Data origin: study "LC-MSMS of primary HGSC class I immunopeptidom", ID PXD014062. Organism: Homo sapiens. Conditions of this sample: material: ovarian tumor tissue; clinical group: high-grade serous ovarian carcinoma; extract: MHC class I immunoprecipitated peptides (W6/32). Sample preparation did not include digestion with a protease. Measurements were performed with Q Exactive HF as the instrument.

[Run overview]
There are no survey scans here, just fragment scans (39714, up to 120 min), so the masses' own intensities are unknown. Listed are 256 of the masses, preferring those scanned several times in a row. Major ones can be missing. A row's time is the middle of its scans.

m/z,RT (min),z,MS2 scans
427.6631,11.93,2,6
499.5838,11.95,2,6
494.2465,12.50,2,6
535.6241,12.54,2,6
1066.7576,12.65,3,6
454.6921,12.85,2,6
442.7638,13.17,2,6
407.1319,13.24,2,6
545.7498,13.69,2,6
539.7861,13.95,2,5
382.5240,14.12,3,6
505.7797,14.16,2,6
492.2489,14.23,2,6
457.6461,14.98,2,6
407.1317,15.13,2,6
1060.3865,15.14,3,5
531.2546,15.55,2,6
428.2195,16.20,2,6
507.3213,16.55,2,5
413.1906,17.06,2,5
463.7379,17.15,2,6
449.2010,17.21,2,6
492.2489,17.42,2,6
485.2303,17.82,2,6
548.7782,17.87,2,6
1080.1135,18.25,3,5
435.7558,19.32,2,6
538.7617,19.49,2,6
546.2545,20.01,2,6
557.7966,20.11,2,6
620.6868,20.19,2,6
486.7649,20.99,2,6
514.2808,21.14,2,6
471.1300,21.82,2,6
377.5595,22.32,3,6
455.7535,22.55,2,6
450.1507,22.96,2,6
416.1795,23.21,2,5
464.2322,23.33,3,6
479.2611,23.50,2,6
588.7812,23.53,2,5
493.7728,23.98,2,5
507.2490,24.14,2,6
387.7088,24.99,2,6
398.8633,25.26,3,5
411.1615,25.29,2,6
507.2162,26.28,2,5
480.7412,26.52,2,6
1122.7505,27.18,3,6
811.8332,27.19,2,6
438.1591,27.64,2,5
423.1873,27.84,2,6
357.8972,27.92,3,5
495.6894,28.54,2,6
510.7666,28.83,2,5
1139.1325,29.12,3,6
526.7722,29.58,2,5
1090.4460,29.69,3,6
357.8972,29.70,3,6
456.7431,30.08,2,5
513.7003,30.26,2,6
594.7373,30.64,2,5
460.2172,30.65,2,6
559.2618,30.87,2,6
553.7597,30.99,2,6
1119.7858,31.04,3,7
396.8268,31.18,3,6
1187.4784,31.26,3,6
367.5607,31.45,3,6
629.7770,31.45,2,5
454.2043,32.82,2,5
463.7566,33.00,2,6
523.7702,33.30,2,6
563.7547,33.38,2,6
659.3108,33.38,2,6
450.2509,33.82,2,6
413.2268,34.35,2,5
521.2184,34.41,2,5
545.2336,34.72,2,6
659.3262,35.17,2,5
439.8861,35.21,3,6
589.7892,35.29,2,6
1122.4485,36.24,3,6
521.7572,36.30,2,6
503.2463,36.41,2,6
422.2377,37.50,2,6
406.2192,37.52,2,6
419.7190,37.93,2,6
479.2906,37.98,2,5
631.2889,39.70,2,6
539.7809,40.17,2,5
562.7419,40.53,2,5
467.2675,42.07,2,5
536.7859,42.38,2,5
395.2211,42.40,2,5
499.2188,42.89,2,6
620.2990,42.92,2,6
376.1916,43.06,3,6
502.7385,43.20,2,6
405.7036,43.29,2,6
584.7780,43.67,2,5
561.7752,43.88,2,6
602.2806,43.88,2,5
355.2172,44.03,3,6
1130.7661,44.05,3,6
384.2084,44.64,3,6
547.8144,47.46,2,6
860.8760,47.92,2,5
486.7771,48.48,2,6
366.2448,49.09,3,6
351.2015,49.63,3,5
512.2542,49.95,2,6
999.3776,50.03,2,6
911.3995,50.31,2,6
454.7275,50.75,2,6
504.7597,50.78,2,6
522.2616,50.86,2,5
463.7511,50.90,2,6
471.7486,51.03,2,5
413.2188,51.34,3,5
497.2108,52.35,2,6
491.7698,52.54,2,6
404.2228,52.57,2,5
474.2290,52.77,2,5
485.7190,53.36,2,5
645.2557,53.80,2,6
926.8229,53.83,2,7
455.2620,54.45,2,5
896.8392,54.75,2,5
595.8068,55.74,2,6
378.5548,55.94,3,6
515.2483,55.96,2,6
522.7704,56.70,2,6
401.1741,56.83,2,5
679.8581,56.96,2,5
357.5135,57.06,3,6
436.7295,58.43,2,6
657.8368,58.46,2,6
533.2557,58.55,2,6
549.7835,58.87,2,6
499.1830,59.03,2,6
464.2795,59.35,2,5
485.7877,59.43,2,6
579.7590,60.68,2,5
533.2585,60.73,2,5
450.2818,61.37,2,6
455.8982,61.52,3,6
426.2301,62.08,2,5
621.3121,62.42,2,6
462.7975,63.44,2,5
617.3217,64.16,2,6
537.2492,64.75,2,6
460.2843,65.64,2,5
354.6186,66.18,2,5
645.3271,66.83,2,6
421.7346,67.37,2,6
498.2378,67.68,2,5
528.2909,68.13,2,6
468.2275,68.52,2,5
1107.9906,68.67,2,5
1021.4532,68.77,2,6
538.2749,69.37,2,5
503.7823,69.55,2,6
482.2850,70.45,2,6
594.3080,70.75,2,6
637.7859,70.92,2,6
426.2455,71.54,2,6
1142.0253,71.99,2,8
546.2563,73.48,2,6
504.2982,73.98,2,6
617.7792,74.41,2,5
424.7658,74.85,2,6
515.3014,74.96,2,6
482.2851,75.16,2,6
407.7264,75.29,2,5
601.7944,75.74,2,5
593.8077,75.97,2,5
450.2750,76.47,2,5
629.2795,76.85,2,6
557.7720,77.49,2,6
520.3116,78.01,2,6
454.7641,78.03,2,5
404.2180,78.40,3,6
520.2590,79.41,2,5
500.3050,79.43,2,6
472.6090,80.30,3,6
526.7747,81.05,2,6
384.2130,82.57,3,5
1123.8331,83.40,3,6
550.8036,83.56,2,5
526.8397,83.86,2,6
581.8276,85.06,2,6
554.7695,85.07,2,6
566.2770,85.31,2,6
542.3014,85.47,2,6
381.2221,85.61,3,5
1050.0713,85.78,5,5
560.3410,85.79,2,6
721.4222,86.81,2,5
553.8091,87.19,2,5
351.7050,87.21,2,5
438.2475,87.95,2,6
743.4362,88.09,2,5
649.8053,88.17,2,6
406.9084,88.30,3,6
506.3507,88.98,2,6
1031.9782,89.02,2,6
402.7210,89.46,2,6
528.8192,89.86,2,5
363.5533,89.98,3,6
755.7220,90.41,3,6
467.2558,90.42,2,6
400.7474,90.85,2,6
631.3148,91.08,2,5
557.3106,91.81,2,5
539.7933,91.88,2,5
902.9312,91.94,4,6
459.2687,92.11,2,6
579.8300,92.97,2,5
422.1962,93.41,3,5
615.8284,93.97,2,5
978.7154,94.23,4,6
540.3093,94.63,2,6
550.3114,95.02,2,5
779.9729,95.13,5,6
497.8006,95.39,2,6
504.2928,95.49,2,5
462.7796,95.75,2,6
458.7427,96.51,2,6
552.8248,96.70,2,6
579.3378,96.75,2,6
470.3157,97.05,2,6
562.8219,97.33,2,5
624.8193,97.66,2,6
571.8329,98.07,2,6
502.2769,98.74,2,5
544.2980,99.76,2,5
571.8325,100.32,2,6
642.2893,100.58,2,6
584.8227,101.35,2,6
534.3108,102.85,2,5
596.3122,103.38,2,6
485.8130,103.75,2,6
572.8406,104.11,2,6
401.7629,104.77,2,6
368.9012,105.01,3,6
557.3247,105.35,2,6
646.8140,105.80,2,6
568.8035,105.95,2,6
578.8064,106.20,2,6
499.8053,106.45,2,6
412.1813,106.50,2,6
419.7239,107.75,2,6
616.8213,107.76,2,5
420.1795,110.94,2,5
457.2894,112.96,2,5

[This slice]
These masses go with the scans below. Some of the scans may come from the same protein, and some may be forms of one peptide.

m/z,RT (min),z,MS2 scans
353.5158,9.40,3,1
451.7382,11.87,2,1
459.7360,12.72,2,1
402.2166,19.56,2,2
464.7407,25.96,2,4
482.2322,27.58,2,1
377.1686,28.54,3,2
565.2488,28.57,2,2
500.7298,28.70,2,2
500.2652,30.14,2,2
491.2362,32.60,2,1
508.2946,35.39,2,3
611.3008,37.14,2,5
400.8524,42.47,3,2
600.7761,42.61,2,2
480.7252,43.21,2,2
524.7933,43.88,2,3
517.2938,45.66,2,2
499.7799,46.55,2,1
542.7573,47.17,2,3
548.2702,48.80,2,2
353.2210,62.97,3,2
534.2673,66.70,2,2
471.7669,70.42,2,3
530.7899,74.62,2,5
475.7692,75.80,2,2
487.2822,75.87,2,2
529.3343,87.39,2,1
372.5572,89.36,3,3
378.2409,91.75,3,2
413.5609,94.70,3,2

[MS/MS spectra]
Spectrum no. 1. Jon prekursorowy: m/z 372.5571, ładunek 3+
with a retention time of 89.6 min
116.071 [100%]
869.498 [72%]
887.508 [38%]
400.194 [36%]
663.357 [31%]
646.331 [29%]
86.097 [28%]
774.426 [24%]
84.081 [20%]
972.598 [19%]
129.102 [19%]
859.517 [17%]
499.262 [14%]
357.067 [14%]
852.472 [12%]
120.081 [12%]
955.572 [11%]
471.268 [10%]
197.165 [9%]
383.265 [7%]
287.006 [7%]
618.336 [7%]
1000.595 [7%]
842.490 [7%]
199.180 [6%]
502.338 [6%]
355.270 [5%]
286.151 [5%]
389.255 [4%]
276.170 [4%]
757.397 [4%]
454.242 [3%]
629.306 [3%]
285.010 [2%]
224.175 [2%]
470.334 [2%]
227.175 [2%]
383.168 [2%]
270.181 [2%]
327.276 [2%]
Peak labels: [(116.071, "y_1 +P"), (470.334, "y_4 +KLL"), (286.151, "b_2 +RE"), (400.194, "b_3 +N"), (499.262, "b_4 +V"), (646.331, "b_5 +F"), (774.426, "b_6 +K"), (887.508, "b_7 +L"), (1000.595, "b_8 +L"), (383.168, "b_3-NH3"), (629.306, "b_5-NH3"), (757.397, "b_6-NH3"), (869.498, "b_7-H2O"), (471.268, "a_4"), (618.336, "a_5"), (859.517, "a_7"), (972.598, "a_8"), (199.180, "int(LL-CO)"), (227.175, "int(LL)"), (276.170, "int(FK)"), (355.270, "int(KLL)"), (389.255, "int(FKL)"), (502.338, "int(FKLL)"), (84.081, "imm. K-NH3"), (86.097, "imm. L/I"), (120.081, "imm. F")]
Peptide: RENVFKLLP
Match confidence: 99%
Competing matches: nothing close

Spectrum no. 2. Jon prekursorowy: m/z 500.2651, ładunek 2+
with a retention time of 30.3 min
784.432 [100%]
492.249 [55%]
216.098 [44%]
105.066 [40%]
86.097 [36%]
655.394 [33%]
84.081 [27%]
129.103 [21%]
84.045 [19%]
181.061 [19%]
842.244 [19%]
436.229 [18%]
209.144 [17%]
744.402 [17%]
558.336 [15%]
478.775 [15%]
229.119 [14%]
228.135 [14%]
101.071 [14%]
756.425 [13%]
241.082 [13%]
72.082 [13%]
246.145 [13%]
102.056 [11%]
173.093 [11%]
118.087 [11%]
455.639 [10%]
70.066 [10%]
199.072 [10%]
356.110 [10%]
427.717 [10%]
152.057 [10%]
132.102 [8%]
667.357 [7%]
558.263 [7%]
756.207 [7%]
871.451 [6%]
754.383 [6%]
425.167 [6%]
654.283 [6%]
Peak labels: [(118.087, "y_1 +V"), (246.145, "y_2 +Q"), (655.394, "y_6"), (784.432, "y_7 +E"), (216.098, "b_2 +SQ"), (558.263, "b_5 +EGR"), (754.383, "b_7 +PV"), (228.135, "y_2-H2O"), (229.119, "y_2-NH3"), (199.072, "b_2-NH3"), (70.066, "imm. P"), (72.082, "imm. V"), (84.045, "imm. E-H2O"), (101.071, "imm. Q"), (102.056, "imm. E")]
Peptide: SQEGRPVQV
Match confidence: 99%
Competing matches: nothing close

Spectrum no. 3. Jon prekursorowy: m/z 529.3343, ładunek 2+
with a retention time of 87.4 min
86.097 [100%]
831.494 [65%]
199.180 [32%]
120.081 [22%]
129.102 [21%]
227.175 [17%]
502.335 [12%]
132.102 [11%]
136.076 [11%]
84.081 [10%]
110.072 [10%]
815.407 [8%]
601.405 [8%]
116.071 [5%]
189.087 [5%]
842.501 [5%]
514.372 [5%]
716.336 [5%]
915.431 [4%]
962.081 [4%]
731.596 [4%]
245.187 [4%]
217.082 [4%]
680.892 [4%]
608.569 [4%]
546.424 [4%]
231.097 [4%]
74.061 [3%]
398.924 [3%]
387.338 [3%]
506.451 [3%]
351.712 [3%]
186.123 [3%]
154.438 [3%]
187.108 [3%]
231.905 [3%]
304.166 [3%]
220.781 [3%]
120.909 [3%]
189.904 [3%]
Peak labels: [(132.102, "y_1 +L"), (502.335, "y_4 +ITR"), (601.405, "y_5 +V"), (831.494, "y_7 +TE"), (227.175, "b_2 +II"), (199.180, "a_2"), (231.097, "int(TE)"), (74.061, "imm. T"), (86.097, "imm. L/I")]
Peptide: IITEVITRL
Match confidence: 65%
Competing matches: LLETSRLLL, probability 10%

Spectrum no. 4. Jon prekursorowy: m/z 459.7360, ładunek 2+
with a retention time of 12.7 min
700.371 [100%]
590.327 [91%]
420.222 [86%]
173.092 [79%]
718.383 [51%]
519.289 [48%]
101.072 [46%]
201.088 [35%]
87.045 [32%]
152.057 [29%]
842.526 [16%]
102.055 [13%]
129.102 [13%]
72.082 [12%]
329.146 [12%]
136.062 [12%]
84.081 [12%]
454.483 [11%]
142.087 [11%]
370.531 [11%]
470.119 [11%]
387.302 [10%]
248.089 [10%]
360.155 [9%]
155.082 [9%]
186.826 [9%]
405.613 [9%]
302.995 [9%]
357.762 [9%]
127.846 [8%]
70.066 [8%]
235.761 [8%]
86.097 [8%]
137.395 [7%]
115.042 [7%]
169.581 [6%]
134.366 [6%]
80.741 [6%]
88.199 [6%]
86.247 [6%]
Peak labels: [(420.222, "y_4"), (519.289, "y_5 +V"), (590.327, "y_6 +A"), (718.383, "y_7 +Q"), (201.088, "b_2 +AE"), (329.146, "b_3 +Q"), (700.371, "y_7-H2O"), (173.092, "a_2"), (72.082, "imm. V"), (101.072, "imm. Q"), (102.055, "imm. E")]
Peptide: AEQAVSRSA
Match confidence: 99%
Competing matches: nothing close

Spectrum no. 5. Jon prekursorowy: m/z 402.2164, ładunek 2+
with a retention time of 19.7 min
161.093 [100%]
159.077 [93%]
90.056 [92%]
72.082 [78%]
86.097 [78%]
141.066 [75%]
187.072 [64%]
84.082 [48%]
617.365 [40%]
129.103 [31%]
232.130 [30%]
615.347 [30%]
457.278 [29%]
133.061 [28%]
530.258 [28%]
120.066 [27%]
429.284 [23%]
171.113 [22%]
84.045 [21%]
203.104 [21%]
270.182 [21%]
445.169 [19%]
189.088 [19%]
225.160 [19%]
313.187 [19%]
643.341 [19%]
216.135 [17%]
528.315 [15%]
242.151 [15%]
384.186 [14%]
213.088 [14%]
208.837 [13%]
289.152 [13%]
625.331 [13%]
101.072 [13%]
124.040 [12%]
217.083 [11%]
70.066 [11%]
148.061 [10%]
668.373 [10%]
Peak labels: [(90.056, "y_1 +A"), (161.093, "y_2 +A"), (617.365, "y_7"), (187.072, "b_2 +GE"), (530.258, "b_6"), (643.341, "b_7 +I"), (313.187, "y_4-H2O"), (384.186, "b_4-H2O"), (625.331, "b_7-H2O"), (159.077, "a_2"), (615.347, "a_7"), (171.113, "int(GI)"), (189.088, "int(ES-CO)"), (216.135, "int(SK)"), (217.083, "int(ES)"), (242.151, "int(AGI)"), (84.045, "imm. E-H2O"), (84.082, "imm. K-NH3"), (86.097, "imm. L/I")]
Peptide: GESKAGIAA
Match confidence: 80%
Competing matches: nothing close

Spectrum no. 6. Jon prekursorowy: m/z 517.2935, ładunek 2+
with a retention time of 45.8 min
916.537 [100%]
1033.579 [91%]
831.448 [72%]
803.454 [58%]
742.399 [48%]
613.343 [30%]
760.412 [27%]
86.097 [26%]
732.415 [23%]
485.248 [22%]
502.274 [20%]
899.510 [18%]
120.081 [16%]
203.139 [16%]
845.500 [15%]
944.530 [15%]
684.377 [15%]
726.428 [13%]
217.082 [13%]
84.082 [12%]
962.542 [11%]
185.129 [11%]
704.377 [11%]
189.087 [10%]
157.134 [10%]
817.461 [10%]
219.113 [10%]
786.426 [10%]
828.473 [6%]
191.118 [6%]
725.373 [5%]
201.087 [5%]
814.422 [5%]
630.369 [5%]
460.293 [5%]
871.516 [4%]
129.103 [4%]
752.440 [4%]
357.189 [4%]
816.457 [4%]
Peak labels: [(203.139, "y_2 +LA"), (357.189, "b_3 +REA"), (485.248, "b_4 +Q"), (613.343, "b_5 +K"), (760.412, "b_6 +F"), (831.448, "b_7 +A"), (944.530, "b_8 +L"), (185.129, "y_2-H2O"), (742.399, "b_6-H2O"), (814.422, "b_7-NH3"), (732.415, "a_6"), (803.454, "a_7"), (916.537, "a_8"), (1033.579, "precursor"), (460.293, "int(KFAL)"), (84.082, "imm. K-NH3"), (86.097, "imm. L/I"), (120.081, "imm. F")]
Peptide: REAQKFALA
Match confidence: 99%
Competing matches: nothing close

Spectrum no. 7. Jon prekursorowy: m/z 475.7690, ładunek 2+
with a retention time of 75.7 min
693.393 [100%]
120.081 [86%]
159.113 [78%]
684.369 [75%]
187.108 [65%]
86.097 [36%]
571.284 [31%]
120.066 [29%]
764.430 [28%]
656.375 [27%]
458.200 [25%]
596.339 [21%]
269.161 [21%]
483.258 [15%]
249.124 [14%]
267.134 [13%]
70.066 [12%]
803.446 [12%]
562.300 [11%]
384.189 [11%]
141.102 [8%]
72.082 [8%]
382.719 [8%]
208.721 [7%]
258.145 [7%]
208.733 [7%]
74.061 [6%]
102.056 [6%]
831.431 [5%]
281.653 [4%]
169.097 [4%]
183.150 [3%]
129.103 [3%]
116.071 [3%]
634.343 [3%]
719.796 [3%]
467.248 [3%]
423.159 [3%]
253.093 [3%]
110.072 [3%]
Peak labels: [(269.161, "y_2 +HL"), (384.189, "y_3 +D"), (483.258, "y_4 +V"), (596.339, "y_5 +L"), (693.393, "y_6 +P"), (764.430, "y_7 +A"), (382.719, "y_7²⁺"), (187.108, "b_2 +SV"), (258.145, "b_3 +A"), (169.097, "b_2-H2O"), (159.113, "a_2"), (253.093, "int(DH)"), (562.300, "int(PLVDH)"), (70.066, "imm. P"), (72.082, "imm. V"), (86.097, "imm. L/I"), (110.072, "imm. H")]
Peptide: SVAPLVDHL
Match confidence: 99%
Competing matches: nothing close

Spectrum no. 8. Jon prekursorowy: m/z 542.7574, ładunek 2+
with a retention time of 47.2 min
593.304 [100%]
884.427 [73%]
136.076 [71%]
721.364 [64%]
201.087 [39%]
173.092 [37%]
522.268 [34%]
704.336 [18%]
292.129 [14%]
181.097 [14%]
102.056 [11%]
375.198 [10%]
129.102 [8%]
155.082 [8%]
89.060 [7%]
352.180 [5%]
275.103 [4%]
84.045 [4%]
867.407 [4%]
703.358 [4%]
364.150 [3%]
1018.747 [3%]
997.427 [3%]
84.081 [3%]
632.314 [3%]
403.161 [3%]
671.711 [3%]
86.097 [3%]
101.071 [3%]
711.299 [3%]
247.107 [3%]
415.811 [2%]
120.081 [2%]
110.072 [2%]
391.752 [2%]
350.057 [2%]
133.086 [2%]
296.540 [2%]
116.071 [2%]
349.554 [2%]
Peak labels: [(375.198, "y_3 +REA"), (522.268, "y_4 +F"), (593.304, "y_5 +A"), (721.364, "y_6 +Q"), (884.427, "y_7 +Y"), (201.087, "b_2 +AE"), (364.150, "b_3 +Y"), (703.358, "y_6-H2O"), (704.336, "y_6-NH3"), (352.180, "y_6-H2O²⁺"), (867.407, "y_7-NH3"), (173.092, "a_2"), (292.129, "int(YQ)"), (84.045, "imm. E-H2O"), (101.071, "imm. Q"), (102.056, "imm. E"), (120.081, "imm. F"), (136.076, "imm. Y")]
Peptide: AEYQAFREA
Match confidence: 99%
Competing matches: nothing close

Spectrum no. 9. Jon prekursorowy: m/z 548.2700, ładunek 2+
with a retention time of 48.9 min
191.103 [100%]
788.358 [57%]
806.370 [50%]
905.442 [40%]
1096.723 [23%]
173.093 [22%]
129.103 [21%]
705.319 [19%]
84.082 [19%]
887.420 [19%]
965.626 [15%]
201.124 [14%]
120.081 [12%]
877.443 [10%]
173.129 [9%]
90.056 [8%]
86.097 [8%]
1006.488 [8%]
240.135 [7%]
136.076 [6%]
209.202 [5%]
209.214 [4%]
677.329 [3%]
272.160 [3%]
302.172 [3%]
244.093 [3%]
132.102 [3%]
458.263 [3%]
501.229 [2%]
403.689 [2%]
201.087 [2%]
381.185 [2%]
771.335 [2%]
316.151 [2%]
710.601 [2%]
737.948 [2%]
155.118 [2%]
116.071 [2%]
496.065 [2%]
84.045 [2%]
Peak labels: [(90.056, "y_1 +A"), (191.103, "y_2 +T"), (501.229, "b_4"), (705.319, "b_6 +GF"), (806.370, "b_7 +T"), (403.689, "b_7²⁺"), (905.442, "b_8 +V"), (1006.488, "b_9 +T"), (173.093, "y_2-H2O"), (272.160, "y_3-H2O"), (240.135, "b_2-H2O"), (788.358, "b_7-H2O"), (887.420, "b_8-H2O"), (677.329, "a_6"), (877.443, "a_8"), (173.129, "int(TV-CO)"), (201.124, "int(TV)"), (244.093, "int(EN)"), (302.172, "int(TVT)"), (84.045, "imm. E-H2O"), (84.082, "imm. K-NH3"), (120.081, "imm. F")]
Peptide: KENEGFTVTA
Match confidence: 99%
Competing matches: nothing close

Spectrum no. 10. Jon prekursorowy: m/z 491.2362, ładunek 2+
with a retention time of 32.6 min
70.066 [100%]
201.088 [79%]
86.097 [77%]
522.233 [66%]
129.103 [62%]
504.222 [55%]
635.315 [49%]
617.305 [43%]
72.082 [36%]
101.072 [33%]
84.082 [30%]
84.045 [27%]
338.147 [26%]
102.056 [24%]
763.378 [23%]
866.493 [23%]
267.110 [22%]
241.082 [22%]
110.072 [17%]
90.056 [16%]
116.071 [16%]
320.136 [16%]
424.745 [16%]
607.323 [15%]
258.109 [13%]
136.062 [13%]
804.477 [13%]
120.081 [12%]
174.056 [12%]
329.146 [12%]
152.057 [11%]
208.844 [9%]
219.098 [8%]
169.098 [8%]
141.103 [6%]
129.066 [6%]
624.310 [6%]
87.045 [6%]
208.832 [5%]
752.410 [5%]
Peak labels: [(90.056, "y_1 +A"), (219.098, "y_2 +E"), (267.110, "b_2 +HE"), (338.147, "b_3 +A"), (522.233, "b_5 +PS"), (635.315, "b_6 +L"), (763.378, "b_7 +Q"), (201.088, "y_2-H2O"), (329.146, "y_3-H2O"), (320.136, "b_3-H2O"), (504.222, "b_5-H2O"), (617.305, "b_6-H2O"), (607.323, "a_6"), (141.103, "int(AP-CO)"), (169.098, "int(AP)"), (258.109, "int(QE)"), (70.066, "imm. P"), (84.045, "imm. E-H2O"), (86.097, "imm. L/I"), (101.072, "imm. Q"), (102.056, "imm. E"), (110.072, "imm. H")]
Peptide: HEAPSLQEA
Match confidence: 99%
Competing matches: nothing close

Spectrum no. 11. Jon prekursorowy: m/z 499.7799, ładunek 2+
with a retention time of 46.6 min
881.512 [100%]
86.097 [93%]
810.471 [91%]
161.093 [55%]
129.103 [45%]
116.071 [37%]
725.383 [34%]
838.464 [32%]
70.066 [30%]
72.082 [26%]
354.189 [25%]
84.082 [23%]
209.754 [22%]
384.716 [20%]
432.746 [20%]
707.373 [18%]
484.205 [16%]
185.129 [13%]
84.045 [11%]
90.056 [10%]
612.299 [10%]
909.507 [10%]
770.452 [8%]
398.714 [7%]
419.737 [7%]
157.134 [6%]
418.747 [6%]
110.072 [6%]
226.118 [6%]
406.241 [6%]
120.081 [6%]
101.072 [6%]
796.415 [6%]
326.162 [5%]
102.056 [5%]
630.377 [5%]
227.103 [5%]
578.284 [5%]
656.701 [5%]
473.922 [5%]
Peak labels: [(90.056, "y_1 +A"), (161.093, "y_2 +A"), (185.129, "b_2 +AL"), (612.299, "b_6"), (725.383, "b_7 +I"), (838.464, "b_8 +I"), (909.507, "b_9 +A"), (796.415, "y_8-H2O"), (707.373, "b_7-H2O"), (157.134, "a_2"), (810.471, "a_8"), (881.512, "a_9"), (70.066, "imm. P"), (84.045, "imm. Q-NH3"), (86.097, "imm. L/I"), (101.072, "imm. Q")]
Peptide: ALPSDQIIAA
Match confidence: 70%
Competing matches: (pyro)-QEKDKLLAA, probability 15%

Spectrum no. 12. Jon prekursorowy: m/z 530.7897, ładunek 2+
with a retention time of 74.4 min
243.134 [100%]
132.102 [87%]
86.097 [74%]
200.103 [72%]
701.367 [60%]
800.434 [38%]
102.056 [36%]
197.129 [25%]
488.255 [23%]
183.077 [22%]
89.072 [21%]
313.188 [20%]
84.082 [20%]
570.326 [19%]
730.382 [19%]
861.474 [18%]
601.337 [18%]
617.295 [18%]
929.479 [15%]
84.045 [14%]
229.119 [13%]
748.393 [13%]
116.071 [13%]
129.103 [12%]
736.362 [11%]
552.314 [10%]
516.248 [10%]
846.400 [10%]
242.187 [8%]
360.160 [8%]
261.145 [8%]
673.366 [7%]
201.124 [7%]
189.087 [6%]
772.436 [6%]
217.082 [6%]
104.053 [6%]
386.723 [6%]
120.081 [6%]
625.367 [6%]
Peak labels: [(132.102, "y_1 +L"), (261.145, "y_2 +E"), (748.393, "y_6"), (861.474, "y_7 +I"), (200.103, "b_2 +AQ"), (313.188, "b_3 +I"), (570.326, "b_5 +KE"), (701.367, "b_6 +M"), (800.434, "b_7 +V"), (929.479, "b_8 +E"), (243.134, "y_2-H2O"), (730.382, "y_6-H2O"), (183.077, "b_2-NH3"), (552.314, "b_5-H2O"), (772.436, "a_7"), (201.124, "int(VE-CO)"), (229.119, "int(VE)"), (242.187, "int(IK)"), (360.160, "int(EMV)"), (488.255, "int(KEMV)"), (84.045, "imm. E-H2O"), (84.082, "imm. K-NH3"), (86.097, "imm. L/I"), (102.056, "imm. E"), (104.053, "imm. M")]
Peptide: AQIKEMVEL
Match confidence: 99%
Competing matches: nothing close

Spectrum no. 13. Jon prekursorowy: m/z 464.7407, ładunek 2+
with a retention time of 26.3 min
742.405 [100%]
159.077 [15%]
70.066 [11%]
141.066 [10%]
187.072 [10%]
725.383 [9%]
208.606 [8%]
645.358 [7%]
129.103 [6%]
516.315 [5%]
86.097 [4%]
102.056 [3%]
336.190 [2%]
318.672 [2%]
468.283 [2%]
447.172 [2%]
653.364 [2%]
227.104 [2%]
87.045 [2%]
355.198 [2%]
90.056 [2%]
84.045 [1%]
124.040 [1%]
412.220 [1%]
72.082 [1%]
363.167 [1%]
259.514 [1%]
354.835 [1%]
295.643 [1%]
Peak labels: [(90.056, "y_1 +A"), (516.315, "y_5"), (645.358, "y_6 +E"), (742.405, "y_7 +P"), (187.072, "b_2 +GE"), (725.383, "y_7-NH3"), (318.672, "b_6-H2O²⁺"), (159.077, "a_2"), (227.104, "int(EP)"), (355.198, "int(PEK)"), (468.283, "int(PEKL)"), (653.364, "int(PEKLGQ)"), (70.066, "imm. P"), (84.045, "imm. E-H2O"), (86.097, "imm. L/I"), (102.056, "imm. E")]
Peptide: GEPEKLGQA
Match confidence: 95%
Competing matches: nothing close

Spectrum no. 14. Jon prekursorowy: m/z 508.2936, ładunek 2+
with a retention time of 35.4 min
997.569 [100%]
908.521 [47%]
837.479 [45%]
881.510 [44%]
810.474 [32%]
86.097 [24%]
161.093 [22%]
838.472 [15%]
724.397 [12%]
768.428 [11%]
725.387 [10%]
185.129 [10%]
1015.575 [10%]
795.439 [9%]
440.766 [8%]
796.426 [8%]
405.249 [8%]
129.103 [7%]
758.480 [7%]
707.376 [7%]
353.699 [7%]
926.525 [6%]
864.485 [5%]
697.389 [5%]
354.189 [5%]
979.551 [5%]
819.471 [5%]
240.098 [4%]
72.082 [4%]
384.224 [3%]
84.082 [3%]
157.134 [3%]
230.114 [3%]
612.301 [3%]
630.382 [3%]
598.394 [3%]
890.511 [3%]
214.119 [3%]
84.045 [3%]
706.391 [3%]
Peak labels: [(161.093, "y_2 +AA"), (630.382, "y_6"), (758.480, "y_7 +K"), (926.525, "b_8"), (240.098, "b_2-H2O"), (612.301, "b_5-NH3"), (724.397, "b_6-H2O"), (725.387, "b_6-NH3"), (837.479, "b_7-H2O"), (838.472, "b_7-NH3"), (908.521, "b_8-H2O"), (230.114, "a_2"), (1015.575, "precursor"), (84.045, "imm. E-H2O"), (84.082, "imm. K-NH3"), (86.097, "imm. L/I")]
Peptide: QEKDKLLAA
Match confidence: 99%
Competing matches: nothing close

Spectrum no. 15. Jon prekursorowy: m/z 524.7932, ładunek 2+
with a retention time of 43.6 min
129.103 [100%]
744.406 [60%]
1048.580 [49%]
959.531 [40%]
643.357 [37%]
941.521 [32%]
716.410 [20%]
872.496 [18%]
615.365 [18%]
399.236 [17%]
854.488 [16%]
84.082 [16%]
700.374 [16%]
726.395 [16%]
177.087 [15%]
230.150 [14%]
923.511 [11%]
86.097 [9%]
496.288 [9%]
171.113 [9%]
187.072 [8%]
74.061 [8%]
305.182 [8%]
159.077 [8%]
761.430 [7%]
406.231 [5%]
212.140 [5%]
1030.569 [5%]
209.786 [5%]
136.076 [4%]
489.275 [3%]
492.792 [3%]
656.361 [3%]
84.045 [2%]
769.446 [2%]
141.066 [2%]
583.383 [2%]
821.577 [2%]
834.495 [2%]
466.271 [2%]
Peak labels: [(177.087, "y_2 +SA"), (305.182, "y_3 +K"), (406.231, "y_4 +T"), (399.236, "b_3 +REL"), (496.288, "b_4 +P"), (643.357, "b_5 +F"), (744.406, "b_6 +T"), (872.496, "b_7 +K"), (959.531, "b_8 +S"), (159.077, "y_2-H2O"), (726.395, "b_6-H2O"), (854.488, "b_7-H2O"), (941.521, "b_8-H2O"), (615.365, "a_5"), (716.410, "a_6"), (1048.580, "precursor"), (212.140, "int(TK-H2O)"), (230.150, "int(TK)"), (74.061, "imm. T"), (84.045, "imm. E-H2O"), (84.082, "imm. K-NH3"), (86.097, "imm. L/I")]
Peptide: RELPFTKSA
Match confidence: 99%
Competing matches: nothing close

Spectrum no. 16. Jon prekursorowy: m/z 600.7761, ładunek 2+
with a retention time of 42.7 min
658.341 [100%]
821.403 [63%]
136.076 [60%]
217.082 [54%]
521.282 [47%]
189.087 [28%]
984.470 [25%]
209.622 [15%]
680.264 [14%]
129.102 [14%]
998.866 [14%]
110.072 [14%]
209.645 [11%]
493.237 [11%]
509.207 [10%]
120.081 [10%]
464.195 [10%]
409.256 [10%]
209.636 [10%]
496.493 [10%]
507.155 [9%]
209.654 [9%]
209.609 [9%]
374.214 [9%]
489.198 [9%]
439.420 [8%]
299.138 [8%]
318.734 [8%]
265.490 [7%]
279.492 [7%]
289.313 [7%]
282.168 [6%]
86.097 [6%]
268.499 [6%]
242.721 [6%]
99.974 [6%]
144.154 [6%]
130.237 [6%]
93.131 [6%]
Peak labels: [(374.214, "y_3 +RQA"), (521.282, "y_4 +F"), (658.341, "y_5 +H"), (821.403, "y_6 +Y"), (984.470, "y_7 +Y"), (217.082, "b_2 +SE"), (680.264, "b_5 +YYH"), (189.087, "a_2"), (464.195, "int(YYH)"), (110.072, "imm. H"), (120.081, "imm. F"), (136.076, "imm. Y")]
Peptide: SEYYHFRQA
Match confidence: 99%
Competing matches: nothing close

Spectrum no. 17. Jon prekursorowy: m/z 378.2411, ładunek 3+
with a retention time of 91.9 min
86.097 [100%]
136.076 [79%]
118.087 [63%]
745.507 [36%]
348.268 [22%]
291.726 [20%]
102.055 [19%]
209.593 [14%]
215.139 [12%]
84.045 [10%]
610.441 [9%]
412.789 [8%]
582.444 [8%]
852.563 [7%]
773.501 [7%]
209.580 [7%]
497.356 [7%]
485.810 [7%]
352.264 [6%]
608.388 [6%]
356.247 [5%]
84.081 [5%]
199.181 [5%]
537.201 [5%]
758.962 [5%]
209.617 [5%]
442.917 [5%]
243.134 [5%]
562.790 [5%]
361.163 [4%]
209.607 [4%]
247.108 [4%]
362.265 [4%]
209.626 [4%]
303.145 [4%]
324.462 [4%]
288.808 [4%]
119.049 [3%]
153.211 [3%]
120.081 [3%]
Peak labels: [(118.087, "y_1 +V"), (497.356, "b_4"), (610.441, "b_5 +I"), (362.265, "b_6²⁺ +L"), (852.563, "b_7 +E"), (120.081, "b_2-NH3²⁺"), (582.444, "a_5"), (215.139, "int(LE-CO)"), (243.134, "int(LE)"), (84.045, "imm. E-H2O"), (84.081, "imm. K-NH3"), (86.097, "imm. L/I"), (102.055, "imm. E"), (136.076, "imm. Y")]
Peptide: RVKLILEYV
Match confidence: 90%
Competing matches: LKRIVIEYV, probability 5%

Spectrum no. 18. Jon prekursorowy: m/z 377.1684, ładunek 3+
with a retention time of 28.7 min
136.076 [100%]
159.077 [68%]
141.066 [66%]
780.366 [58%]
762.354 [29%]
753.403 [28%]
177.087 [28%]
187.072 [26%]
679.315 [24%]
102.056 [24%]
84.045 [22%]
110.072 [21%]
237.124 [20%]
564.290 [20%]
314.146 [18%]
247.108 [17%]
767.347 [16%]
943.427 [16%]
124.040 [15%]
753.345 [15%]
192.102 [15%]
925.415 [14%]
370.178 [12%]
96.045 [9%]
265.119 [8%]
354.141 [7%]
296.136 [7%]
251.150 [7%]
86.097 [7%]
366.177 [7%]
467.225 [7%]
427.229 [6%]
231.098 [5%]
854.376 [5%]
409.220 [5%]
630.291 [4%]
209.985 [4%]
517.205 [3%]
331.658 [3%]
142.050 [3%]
Peak labels: [(177.087, "y_2 +SA"), (314.146, "y_3 +H"), (427.229, "y_4 +L"), (564.290, "y_5 +H"), (679.315, "y_6 +D"), (780.366, "y_7 +T"), (943.427, "y_8 +Y"), (187.072, "b_2 +GE"), (296.136, "y_3-H2O"), (409.220, "y_4-H2O"), (762.354, "y_7-H2O"), (925.415, "y_8-H2O"), (159.077, "a_2"), (237.124, "int(YT-CO)"), (247.108, "int(YT-H2O)"), (251.150, "int(HL)"), (265.119, "int(YT)"), (354.141, "int(TDH)"), (366.177, "int(DHL)"), (467.225, "int(TDHL)"), (517.205, "int(YTDH)"), (84.045, "imm. E-H2O"), (86.097, "imm. L/I"), (102.056, "imm. E"), (110.072, "imm. H"), (136.076, "imm. Y")]
Peptide: GEYTDHLHSA
Match confidence: 99%
Competing matches: nothing close

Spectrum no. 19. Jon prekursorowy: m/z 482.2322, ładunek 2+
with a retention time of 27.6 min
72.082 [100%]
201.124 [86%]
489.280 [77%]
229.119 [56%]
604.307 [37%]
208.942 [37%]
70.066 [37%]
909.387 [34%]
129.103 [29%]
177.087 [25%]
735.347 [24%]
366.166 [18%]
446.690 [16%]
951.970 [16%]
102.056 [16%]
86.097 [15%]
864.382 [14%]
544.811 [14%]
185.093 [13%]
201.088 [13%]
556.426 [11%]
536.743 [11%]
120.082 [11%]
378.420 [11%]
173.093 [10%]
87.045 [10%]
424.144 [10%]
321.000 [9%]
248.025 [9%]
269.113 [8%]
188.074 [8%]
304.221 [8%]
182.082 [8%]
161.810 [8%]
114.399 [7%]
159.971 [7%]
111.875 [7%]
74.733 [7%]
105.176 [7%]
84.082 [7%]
Peak labels: [(489.280, "y_5"), (604.307, "y_6 +D"), (735.347, "y_7 +M"), (229.119, "b_2 +VE"), (201.124, "a_2"), (72.082, "imm. V"), (102.056, "imm. E")]
Peptide: VEMDTRAAA
Match confidence: 99%
Competing matches: nothing close

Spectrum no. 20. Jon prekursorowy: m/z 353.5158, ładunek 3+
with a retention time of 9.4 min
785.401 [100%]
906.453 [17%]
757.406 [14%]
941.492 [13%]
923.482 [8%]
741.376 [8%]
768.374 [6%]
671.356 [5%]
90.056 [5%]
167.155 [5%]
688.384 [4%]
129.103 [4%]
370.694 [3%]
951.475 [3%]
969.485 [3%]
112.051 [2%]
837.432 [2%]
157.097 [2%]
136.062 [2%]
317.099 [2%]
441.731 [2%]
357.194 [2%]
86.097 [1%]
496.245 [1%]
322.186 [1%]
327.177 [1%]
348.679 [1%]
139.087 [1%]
Peak labels: [(90.056, "y_1 +A"), (671.356, "b_5"), (785.401, "b_6 +N"), (441.731, "b_7²⁺ +P"), (969.485, "b_8 +S"), (327.177, "b_5-H2O²⁺"), (768.374, "b_6-NH3"), (951.475, "b_8-H2O"), (757.406, "a_6"), (941.492, "a_8")]
Peptide: RERQTNPSA
Match confidence: 99%
Competing matches: nothing close

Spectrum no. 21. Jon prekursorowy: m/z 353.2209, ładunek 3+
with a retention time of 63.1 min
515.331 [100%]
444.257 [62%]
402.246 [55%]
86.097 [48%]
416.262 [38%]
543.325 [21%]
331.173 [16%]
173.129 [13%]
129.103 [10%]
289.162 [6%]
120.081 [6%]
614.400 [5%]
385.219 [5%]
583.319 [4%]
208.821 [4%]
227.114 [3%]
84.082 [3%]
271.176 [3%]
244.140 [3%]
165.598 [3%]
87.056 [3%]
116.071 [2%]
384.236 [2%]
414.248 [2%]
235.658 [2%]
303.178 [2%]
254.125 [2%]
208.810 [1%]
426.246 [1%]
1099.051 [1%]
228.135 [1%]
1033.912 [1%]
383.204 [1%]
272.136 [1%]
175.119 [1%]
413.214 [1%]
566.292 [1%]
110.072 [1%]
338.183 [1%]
Peak labels: [(402.246, "y_3 +NRL"), (515.331, "y_4 +L"), (614.400, "y_5 +V"), (244.140, "b_2 +SR"), (331.173, "b_3 +S"), (444.257, "b_4 +L"), (543.325, "b_5 +V"), (271.176, "y_2-NH3"), (384.236, "y_3-H2O"), (385.219, "y_3-NH3"), (227.114, "b_2-NH3"), (426.246, "b_4-H2O"), (303.178, "a_3"), (416.262, "a_4"), (228.135, "int(LN)"), (86.097, "imm. L/I"), (87.056, "imm. N")]
Peptide: SRSLVLNRL
Match confidence: 99%
Competing matches: nothing close

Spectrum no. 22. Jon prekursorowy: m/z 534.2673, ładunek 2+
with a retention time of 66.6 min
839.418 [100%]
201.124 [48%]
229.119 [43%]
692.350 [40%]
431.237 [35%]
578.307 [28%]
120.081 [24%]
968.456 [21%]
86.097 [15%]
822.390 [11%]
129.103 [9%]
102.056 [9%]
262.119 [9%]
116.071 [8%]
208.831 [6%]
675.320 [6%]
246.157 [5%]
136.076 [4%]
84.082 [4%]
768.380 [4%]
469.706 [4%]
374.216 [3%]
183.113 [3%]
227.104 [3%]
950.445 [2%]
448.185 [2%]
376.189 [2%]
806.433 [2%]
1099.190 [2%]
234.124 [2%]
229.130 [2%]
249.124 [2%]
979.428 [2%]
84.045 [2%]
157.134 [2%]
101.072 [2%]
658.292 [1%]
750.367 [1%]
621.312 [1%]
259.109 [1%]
Peak labels: [(246.157, "y_2 +RA"), (374.216, "y_3 +Q"), (431.237, "y_4 +G"), (578.307, "y_5 +F"), (692.350, "y_6 +N"), (839.418, "y_7 +F"), (968.456, "y_8 +E"), (229.119, "b_2 +VE"), (376.189, "b_3 +F"), (229.130, "y_2-NH3"), (675.320, "y_6-NH3"), (950.445, "y_8-H2O"), (201.124, "a_2"), (234.124, "int(FN-CO)"), (262.119, "int(FN)"), (84.045, "imm. E-H2O"), (101.072, "imm. Q"), (102.056, "imm. E"), (120.081, "imm. F")]
Peptide: VEFNFGQRA
Match confidence: 99%
Competing matches: nothing close

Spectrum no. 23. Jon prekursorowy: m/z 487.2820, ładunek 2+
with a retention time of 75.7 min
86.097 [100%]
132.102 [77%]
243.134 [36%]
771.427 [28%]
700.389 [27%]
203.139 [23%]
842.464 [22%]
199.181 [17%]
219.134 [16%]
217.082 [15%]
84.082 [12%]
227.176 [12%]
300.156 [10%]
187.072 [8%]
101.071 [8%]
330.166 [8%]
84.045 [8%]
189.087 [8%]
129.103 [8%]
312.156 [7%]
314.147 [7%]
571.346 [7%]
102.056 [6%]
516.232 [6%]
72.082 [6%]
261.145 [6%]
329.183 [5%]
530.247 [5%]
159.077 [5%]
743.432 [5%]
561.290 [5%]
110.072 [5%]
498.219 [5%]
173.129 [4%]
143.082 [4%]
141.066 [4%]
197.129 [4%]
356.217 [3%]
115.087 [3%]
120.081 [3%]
Peak labels: [(132.102, "y_1 +L"), (203.139, "y_2 +A"), (330.166, "b_3 +SLE"), (700.389, "b_6 +EKI"), (771.427, "b_7 +A"), (842.464, "b_8 +A"), (312.156, "b_3-H2O"), (173.129, "a_2"), (743.432, "a_7"), (115.087, "int(AA-CO)"), (143.082, "int(AA)"), (243.134, "int(LE)"), (84.045, "imm. E-H2O"), (84.082, "imm. K-NH3"), (86.097, "imm. L/I"), (102.056, "imm. E")]
Peptide: SLEEKIAAL
Match confidence: 60%
Competing matches: KLSELEAAL, probability 10%; TVEELKAAL, probability 10%

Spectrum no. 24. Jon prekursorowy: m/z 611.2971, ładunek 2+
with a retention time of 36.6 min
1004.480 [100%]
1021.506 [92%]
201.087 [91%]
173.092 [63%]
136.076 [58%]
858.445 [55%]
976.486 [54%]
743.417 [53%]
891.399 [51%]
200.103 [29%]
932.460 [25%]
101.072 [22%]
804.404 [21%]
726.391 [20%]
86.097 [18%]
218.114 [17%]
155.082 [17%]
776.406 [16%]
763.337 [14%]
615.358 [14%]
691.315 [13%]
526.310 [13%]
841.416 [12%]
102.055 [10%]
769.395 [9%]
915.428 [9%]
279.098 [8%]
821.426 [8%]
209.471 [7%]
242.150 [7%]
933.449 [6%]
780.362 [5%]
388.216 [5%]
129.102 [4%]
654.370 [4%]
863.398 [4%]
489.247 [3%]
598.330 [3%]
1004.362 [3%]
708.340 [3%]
Peak labels: [(218.114, "y_2 +QA"), (615.358, "y_5 +RQL"), (743.417, "y_6 +Q"), (858.445, "y_7 +D"), (1021.506, "y_8 +Y"), (201.087, "b_2 +AE"), (763.337, "b_6"), (891.399, "b_7 +Q"), (1004.480, "b_8 +L"), (200.103, "y_2-H2O"), (598.330, "y_5-NH3"), (726.391, "y_6-NH3"), (841.416, "y_7-NH3"), (173.092, "a_2"), (863.398, "a_7"), (976.486, "a_8"), (242.150, "int(QL)"), (279.098, "int(YD)"), (526.310, "int(QRQL)"), (86.097, "imm. L/I"), (101.072, "imm. Q"), (102.055, "imm. E"), (136.076, "imm. Y")]
Peptide: AEYDQRQLQA
Match confidence: 99%
Competing matches: nothing close

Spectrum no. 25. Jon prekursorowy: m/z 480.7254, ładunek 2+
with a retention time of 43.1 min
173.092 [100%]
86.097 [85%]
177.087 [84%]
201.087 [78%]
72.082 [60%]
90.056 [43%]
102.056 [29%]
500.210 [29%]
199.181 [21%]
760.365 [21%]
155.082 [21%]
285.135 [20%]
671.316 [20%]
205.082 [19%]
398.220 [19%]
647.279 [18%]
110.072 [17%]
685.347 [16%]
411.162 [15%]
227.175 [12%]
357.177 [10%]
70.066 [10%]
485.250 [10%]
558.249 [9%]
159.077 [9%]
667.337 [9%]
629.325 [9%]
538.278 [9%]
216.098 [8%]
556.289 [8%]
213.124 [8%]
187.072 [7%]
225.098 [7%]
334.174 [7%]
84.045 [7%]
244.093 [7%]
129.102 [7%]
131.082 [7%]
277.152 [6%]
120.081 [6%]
Peak labels: [(90.056, "y_1 +A"), (205.082, "y_2 +D"), (500.210, "y_5 +HSA"), (647.279, "y_6 +F"), (760.365, "y_7 +I"), (201.087, "b_2 +AE"), (187.072, "y_2-H2O"), (173.092, "a_2"), (131.082, "int(SA-CO)"), (159.077, "int(SA)"), (225.098, "int(HS)"), (285.135, "int(FH)"), (398.220, "int(IFH)"), (411.162, "int(HSAD)"), (485.250, "int(IFHS)"), (84.045, "imm. E-H2O"), (86.097, "imm. L/I"), (102.056, "imm. E"), (110.072, "imm. H"), (120.081, "imm. F")]
Peptide: AEIFHSADA
Match confidence: 99%
Competing matches: nothing close

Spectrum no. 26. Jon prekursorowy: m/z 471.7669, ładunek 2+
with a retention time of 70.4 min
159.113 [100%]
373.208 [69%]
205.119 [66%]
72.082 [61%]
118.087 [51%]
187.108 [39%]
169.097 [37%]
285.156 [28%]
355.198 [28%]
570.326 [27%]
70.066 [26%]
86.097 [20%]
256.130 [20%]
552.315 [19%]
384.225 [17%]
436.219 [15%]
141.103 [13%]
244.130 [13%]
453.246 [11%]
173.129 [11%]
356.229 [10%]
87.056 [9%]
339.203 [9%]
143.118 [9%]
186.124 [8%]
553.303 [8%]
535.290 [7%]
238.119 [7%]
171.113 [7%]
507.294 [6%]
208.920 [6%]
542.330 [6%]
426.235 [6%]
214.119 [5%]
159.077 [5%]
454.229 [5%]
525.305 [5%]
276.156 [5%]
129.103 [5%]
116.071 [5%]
Peak labels: [(118.087, "y_1 +V"), (205.119, "y_2 +S"), (276.156, "y_3 +A"), (373.208, "y_4 +P"), (187.108, "b_2 +SV"), (244.130, "b_3 +G"), (570.326, "b_6 +LNV"), (355.198, "y_4-H2O"), (169.097, "b_2-H2O"), (339.203, "b_4-H2O"), (453.246, "b_5-H2O"), (454.229, "b_5-NH3"), (552.315, "b_6-H2O"), (553.303, "b_6-NH3"), (159.113, "a_2"), (542.330, "a_6"), (143.118, "int(GL-CO)"), (159.077, "int(AS)"), (171.113, "int(GL)"), (186.124, "int(NV-CO)"), (214.119, "int(NV)"), (238.119, "int(PAS-H2O)"), (256.130, "int(PAS)"), (285.156, "int(GLN)"), (384.225, "int(VGLN)"), (70.066, "imm. P"), (72.082, "imm. V"), (86.097, "imm. L/I"), (87.056, "imm. N")]
Peptide: SVGLNVPASV
Match confidence: 99%
Competing matches: nothing close

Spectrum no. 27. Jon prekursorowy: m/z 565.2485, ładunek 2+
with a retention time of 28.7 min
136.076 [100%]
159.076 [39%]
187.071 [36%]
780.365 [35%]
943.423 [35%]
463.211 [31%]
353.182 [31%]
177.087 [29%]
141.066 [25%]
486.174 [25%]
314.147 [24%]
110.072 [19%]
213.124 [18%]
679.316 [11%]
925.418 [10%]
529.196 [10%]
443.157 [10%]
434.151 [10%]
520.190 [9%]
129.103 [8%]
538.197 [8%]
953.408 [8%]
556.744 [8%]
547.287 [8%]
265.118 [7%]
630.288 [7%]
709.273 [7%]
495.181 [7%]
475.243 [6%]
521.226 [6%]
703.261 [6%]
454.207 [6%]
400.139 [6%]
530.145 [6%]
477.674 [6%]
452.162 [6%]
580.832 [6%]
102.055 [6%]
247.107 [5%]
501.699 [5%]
Same neutral mass as scan 18, in a different charge state and at about the same time. The peaks in common include scan 18's b_2, y_2, y_3, y_6, y_7 and y_8.
Peak labels: [(177.087, "y_2 +SA"), (314.147, "y_3 +H"), (679.316, "y_6 +DHL"), (780.365, "y_7 +T"), (943.423, "y_8 +Y"), (187.071, "b_2 +GE"), (953.408, "b_8"), (925.418, "y_8-H2O"), (463.211, "y_8-H2O²⁺"), (159.076, "a_2"), (247.107, "int(YT-H2O)"), (265.118, "int(YT)"), (475.243, "int(HLHS)"), (102.055, "imm. E"), (110.072, "imm. H"), (136.076, "imm. Y")]
Peptide: GEYTDHLHSA
Match confidence: 99%
Competing matches: nothing close

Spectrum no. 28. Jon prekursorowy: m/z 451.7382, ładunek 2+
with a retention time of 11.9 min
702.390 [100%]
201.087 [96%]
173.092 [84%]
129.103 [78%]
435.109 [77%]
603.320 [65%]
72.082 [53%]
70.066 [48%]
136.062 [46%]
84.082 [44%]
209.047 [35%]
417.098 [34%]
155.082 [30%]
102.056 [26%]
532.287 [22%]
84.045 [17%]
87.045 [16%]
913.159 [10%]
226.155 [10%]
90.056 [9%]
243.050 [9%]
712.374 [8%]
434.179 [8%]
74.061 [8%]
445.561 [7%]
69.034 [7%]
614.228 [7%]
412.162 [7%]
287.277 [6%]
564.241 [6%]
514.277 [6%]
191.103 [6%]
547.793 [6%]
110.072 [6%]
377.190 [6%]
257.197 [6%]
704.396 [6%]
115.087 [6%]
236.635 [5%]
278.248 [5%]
Peak labels: [(90.056, "y_1 +A"), (191.103, "y_2 +T"), (532.287, "y_5 +RQG"), (603.320, "y_6 +A"), (702.390, "y_7 +V"), (201.087, "b_2 +AE"), (712.374, "b_7"), (514.277, "y_5-H2O"), (173.092, "a_2"), (72.082, "imm. V"), (74.061, "imm. T"), (84.045, "imm. E-H2O"), (102.056, "imm. E")]
Peptide: AEVARQGTA
Match confidence: 99%
Competing matches: nothing close

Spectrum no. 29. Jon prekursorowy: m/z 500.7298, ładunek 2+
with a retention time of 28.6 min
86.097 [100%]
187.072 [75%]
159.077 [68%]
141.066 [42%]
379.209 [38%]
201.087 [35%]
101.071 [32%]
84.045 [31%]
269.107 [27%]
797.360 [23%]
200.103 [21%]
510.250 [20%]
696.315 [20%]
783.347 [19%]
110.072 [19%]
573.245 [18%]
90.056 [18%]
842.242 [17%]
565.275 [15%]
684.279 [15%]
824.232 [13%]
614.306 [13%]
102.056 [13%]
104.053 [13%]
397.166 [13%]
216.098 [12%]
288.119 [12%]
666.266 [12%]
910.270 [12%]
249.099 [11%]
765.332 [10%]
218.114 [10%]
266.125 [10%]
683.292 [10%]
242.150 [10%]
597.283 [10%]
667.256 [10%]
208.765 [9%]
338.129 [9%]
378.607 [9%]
Peak labels: [(90.056, "y_1 +A"), (218.114, "y_2 +Q"), (573.245, "y_5 +HMS"), (187.072, "b_2 +GE"), (565.275, "b_5 +IQH"), (696.315, "b_6 +M"), (783.347, "b_7 +S"), (200.103, "y_2-H2O"), (201.087, "y_2-NH3"), (288.119, "y_3-NH3"), (683.292, "y_6-H2O"), (684.279, "y_6-NH3"), (797.360, "y_7-NH3"), (765.332, "b_7-H2O"), (159.077, "a_2"), (216.098, "int(SQ)"), (242.150, "int(IQ)"), (266.125, "int(QH)"), (269.107, "int(HM)"), (379.209, "int(IQH)"), (397.166, "int(QHM)"), (510.250, "int(IQHM)"), (84.045, "imm. E-H2O"), (86.097, "imm. L/I"), (101.071, "imm. Q"), (102.056, "imm. E"), (104.053, "imm. M"), (110.072, "imm. H")]
Peptide: GEIQHMSQA
Match confidence: 99%
Competing matches: nothing close

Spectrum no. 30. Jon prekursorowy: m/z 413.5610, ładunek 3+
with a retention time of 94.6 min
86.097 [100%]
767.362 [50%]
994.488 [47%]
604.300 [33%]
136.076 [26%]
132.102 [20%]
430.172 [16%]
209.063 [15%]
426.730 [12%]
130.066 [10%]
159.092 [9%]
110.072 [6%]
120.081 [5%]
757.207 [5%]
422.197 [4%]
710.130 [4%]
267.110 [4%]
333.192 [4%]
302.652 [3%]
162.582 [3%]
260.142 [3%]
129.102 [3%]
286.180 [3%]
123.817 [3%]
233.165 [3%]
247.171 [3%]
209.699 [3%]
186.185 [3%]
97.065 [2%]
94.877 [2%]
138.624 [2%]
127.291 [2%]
Peak labels: [(132.102, "y_1 +L"), (604.300, "b_4"), (302.652, "b_4²⁺"), (767.362, "b_5 +Y"), (994.488, "b_7 +IN"), (86.097, "imm. L/I"), (110.072, "imm. H"), (120.081, "imm. F"), (136.076, "imm. Y")]
Peptide: YRFHYINIL
Match confidence: 95%
Competing matches: nothing close

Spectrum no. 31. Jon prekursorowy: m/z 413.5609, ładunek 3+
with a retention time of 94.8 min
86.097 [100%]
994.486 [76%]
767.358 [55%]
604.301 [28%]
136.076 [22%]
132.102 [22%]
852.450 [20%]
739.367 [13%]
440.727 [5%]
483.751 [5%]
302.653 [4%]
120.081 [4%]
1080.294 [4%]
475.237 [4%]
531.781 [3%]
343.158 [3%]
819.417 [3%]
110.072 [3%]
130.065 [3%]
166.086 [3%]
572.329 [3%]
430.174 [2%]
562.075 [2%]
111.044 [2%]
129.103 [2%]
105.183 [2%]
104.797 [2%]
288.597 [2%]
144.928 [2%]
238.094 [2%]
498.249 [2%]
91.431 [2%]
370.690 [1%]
The same precursor as scan 30 and at about the same time. The peaks in common include scan 30's b_4, b_4²⁺, b_5, b_7 and y_1.
Peak labels: [(132.102, "y_1 +L"), (604.301, "b_4"), (302.653, "b_4²⁺"), (767.358, "b_5 +Y"), (440.727, "b_6²⁺ +I"), (994.486, "b_7 +N"), (739.367, "a_5"), (86.097, "imm. L/I"), (110.072, "imm. H"), (120.081, "imm. F"), (136.076, "imm. Y")]
Peptide: YRFHYINIL
Match confidence: 99%
Competing matches: nothing close

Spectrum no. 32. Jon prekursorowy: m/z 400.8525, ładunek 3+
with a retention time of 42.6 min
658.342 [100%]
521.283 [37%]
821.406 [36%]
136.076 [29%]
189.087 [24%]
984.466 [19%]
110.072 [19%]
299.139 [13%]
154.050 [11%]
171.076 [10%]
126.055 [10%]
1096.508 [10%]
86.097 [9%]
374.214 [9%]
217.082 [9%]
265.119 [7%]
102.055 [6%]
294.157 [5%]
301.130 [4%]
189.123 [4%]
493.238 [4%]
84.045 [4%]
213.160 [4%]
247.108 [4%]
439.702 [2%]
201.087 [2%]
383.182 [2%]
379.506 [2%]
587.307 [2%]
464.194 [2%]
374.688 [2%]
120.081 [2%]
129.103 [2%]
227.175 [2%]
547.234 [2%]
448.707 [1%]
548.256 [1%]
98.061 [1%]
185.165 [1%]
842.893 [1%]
Same neutral mass as scan 16, in a different charge state and at about the same time. Shared peaks include scan 16's b_2, y_3, y_4, y_5, y_6 and y_7.
Peak labels: [(374.214, "y_3 +RQA"), (521.283, "y_4 +F"), (658.342, "y_5 +H"), (821.406, "y_6 +Y"), (984.466, "y_7 +Y"), (217.082, "b_2 +SE"), (201.087, "y_2-NH3"), (548.256, "y_8-H2O²⁺"), (189.087, "a_2"), (301.130, "int(YH)"), (464.194, "int(YYH)"), (84.045, "imm. E-H2O"), (102.055, "imm. E"), (110.072, "imm. H"), (120.081, "imm. F"), (136.076, "imm. Y")]
Peptide: SEYYHFRQA
Match confidence: 99%
Competing matches: nothing close

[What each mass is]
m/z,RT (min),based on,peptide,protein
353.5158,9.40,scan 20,RERQTNPSA,VCP
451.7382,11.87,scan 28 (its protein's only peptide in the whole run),AEVARQGTA,CCDC97 (rests on one peptide)
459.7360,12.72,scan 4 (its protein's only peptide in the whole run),AEQAVSRSA,PSTPIP2 (rests on one peptide)
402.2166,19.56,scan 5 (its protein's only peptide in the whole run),GESKAGIAA (uncertain),"ZNF516, if the peptide is right (rests on one peptide)"
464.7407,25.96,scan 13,GEPEKLGQA,HDLBP
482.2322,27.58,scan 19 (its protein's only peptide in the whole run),VEMDTRAAA,LILRB2 (rests on one peptide)
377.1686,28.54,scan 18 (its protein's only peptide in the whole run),GEYTDHLHSA,UBP1 (rests on one peptide)
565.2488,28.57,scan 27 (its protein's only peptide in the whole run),GEYTDHLHSA,UBP1 (rests on one peptide)
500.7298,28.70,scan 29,GEIQHMSQA,CIZ1
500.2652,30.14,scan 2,SQEGRPVQV,COPS6
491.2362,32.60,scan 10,HEAPSLQEA,ZC3H3
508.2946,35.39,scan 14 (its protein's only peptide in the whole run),QEKDKLLAA,KTN1 (rests on one peptide)
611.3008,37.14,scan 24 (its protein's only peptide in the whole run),AEYDQRQLQA,ELL (rests on one peptide)
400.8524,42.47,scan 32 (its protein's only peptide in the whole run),SEYYHFRQA,PTK7 (rests on one peptide)
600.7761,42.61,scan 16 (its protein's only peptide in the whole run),SEYYHFRQA,PTK7 (rests on one peptide)
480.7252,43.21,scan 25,AEIFHSADA,GBF1
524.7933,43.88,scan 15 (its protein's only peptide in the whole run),RELPFTKSA,YTHDC1 (rests on one peptide)
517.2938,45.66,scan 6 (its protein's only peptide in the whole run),REAQKFALA,TMEM177 (rests on one peptide)
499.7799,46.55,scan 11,ALPSDQIIAA (uncertain),-
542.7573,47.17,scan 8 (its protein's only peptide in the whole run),AEYQAFREA,ZGPAT (rests on one peptide)
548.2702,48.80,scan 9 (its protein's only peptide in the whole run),KENEGFTVTA,C3 (rests on one peptide)
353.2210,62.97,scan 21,SRSLVLNRL,ZC3H3
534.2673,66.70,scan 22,VEFNFGQRA,HNRNPUL1
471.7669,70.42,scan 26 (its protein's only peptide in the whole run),SVGLNVPASV,UQCRFS1P1 (or a close relative) (rests on one peptide)
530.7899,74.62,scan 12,AQIKEMVEL,VCP
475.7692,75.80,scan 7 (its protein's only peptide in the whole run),SVAPLVDHL,TMEM156 (rests on one peptide)
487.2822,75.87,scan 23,SLEEKIAAL (uncertain),-
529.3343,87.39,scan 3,IITEVITRL (uncertain),-
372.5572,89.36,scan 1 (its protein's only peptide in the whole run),RENVFKLLP,ANP32A (rests on one peptide)
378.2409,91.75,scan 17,RVKLILEYV,COPS6
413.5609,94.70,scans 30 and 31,YRFHYINIL,SCNN1A

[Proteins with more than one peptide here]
- Scans 2 and 17: 2 peptides of COP9 signalosome complex subunit 6 (COPS6, Q7L5N1). These scans cover residues 60-68 and 234-242 of its 327 residues.
- Scans 10 and 21: 2 peptides of Zinc finger CCCH domain-containing protein 3 (ZC3H3, Q8IXZ2). These scans cover residues 571-579 and 888-896 of its 948 residues.
- Scans 12 and 20: 2 peptides of Transitional endoplasmic reticulum ATPase (VCP, P55072). These scans cover residues 214-222 and 711-719 of its 806 residues.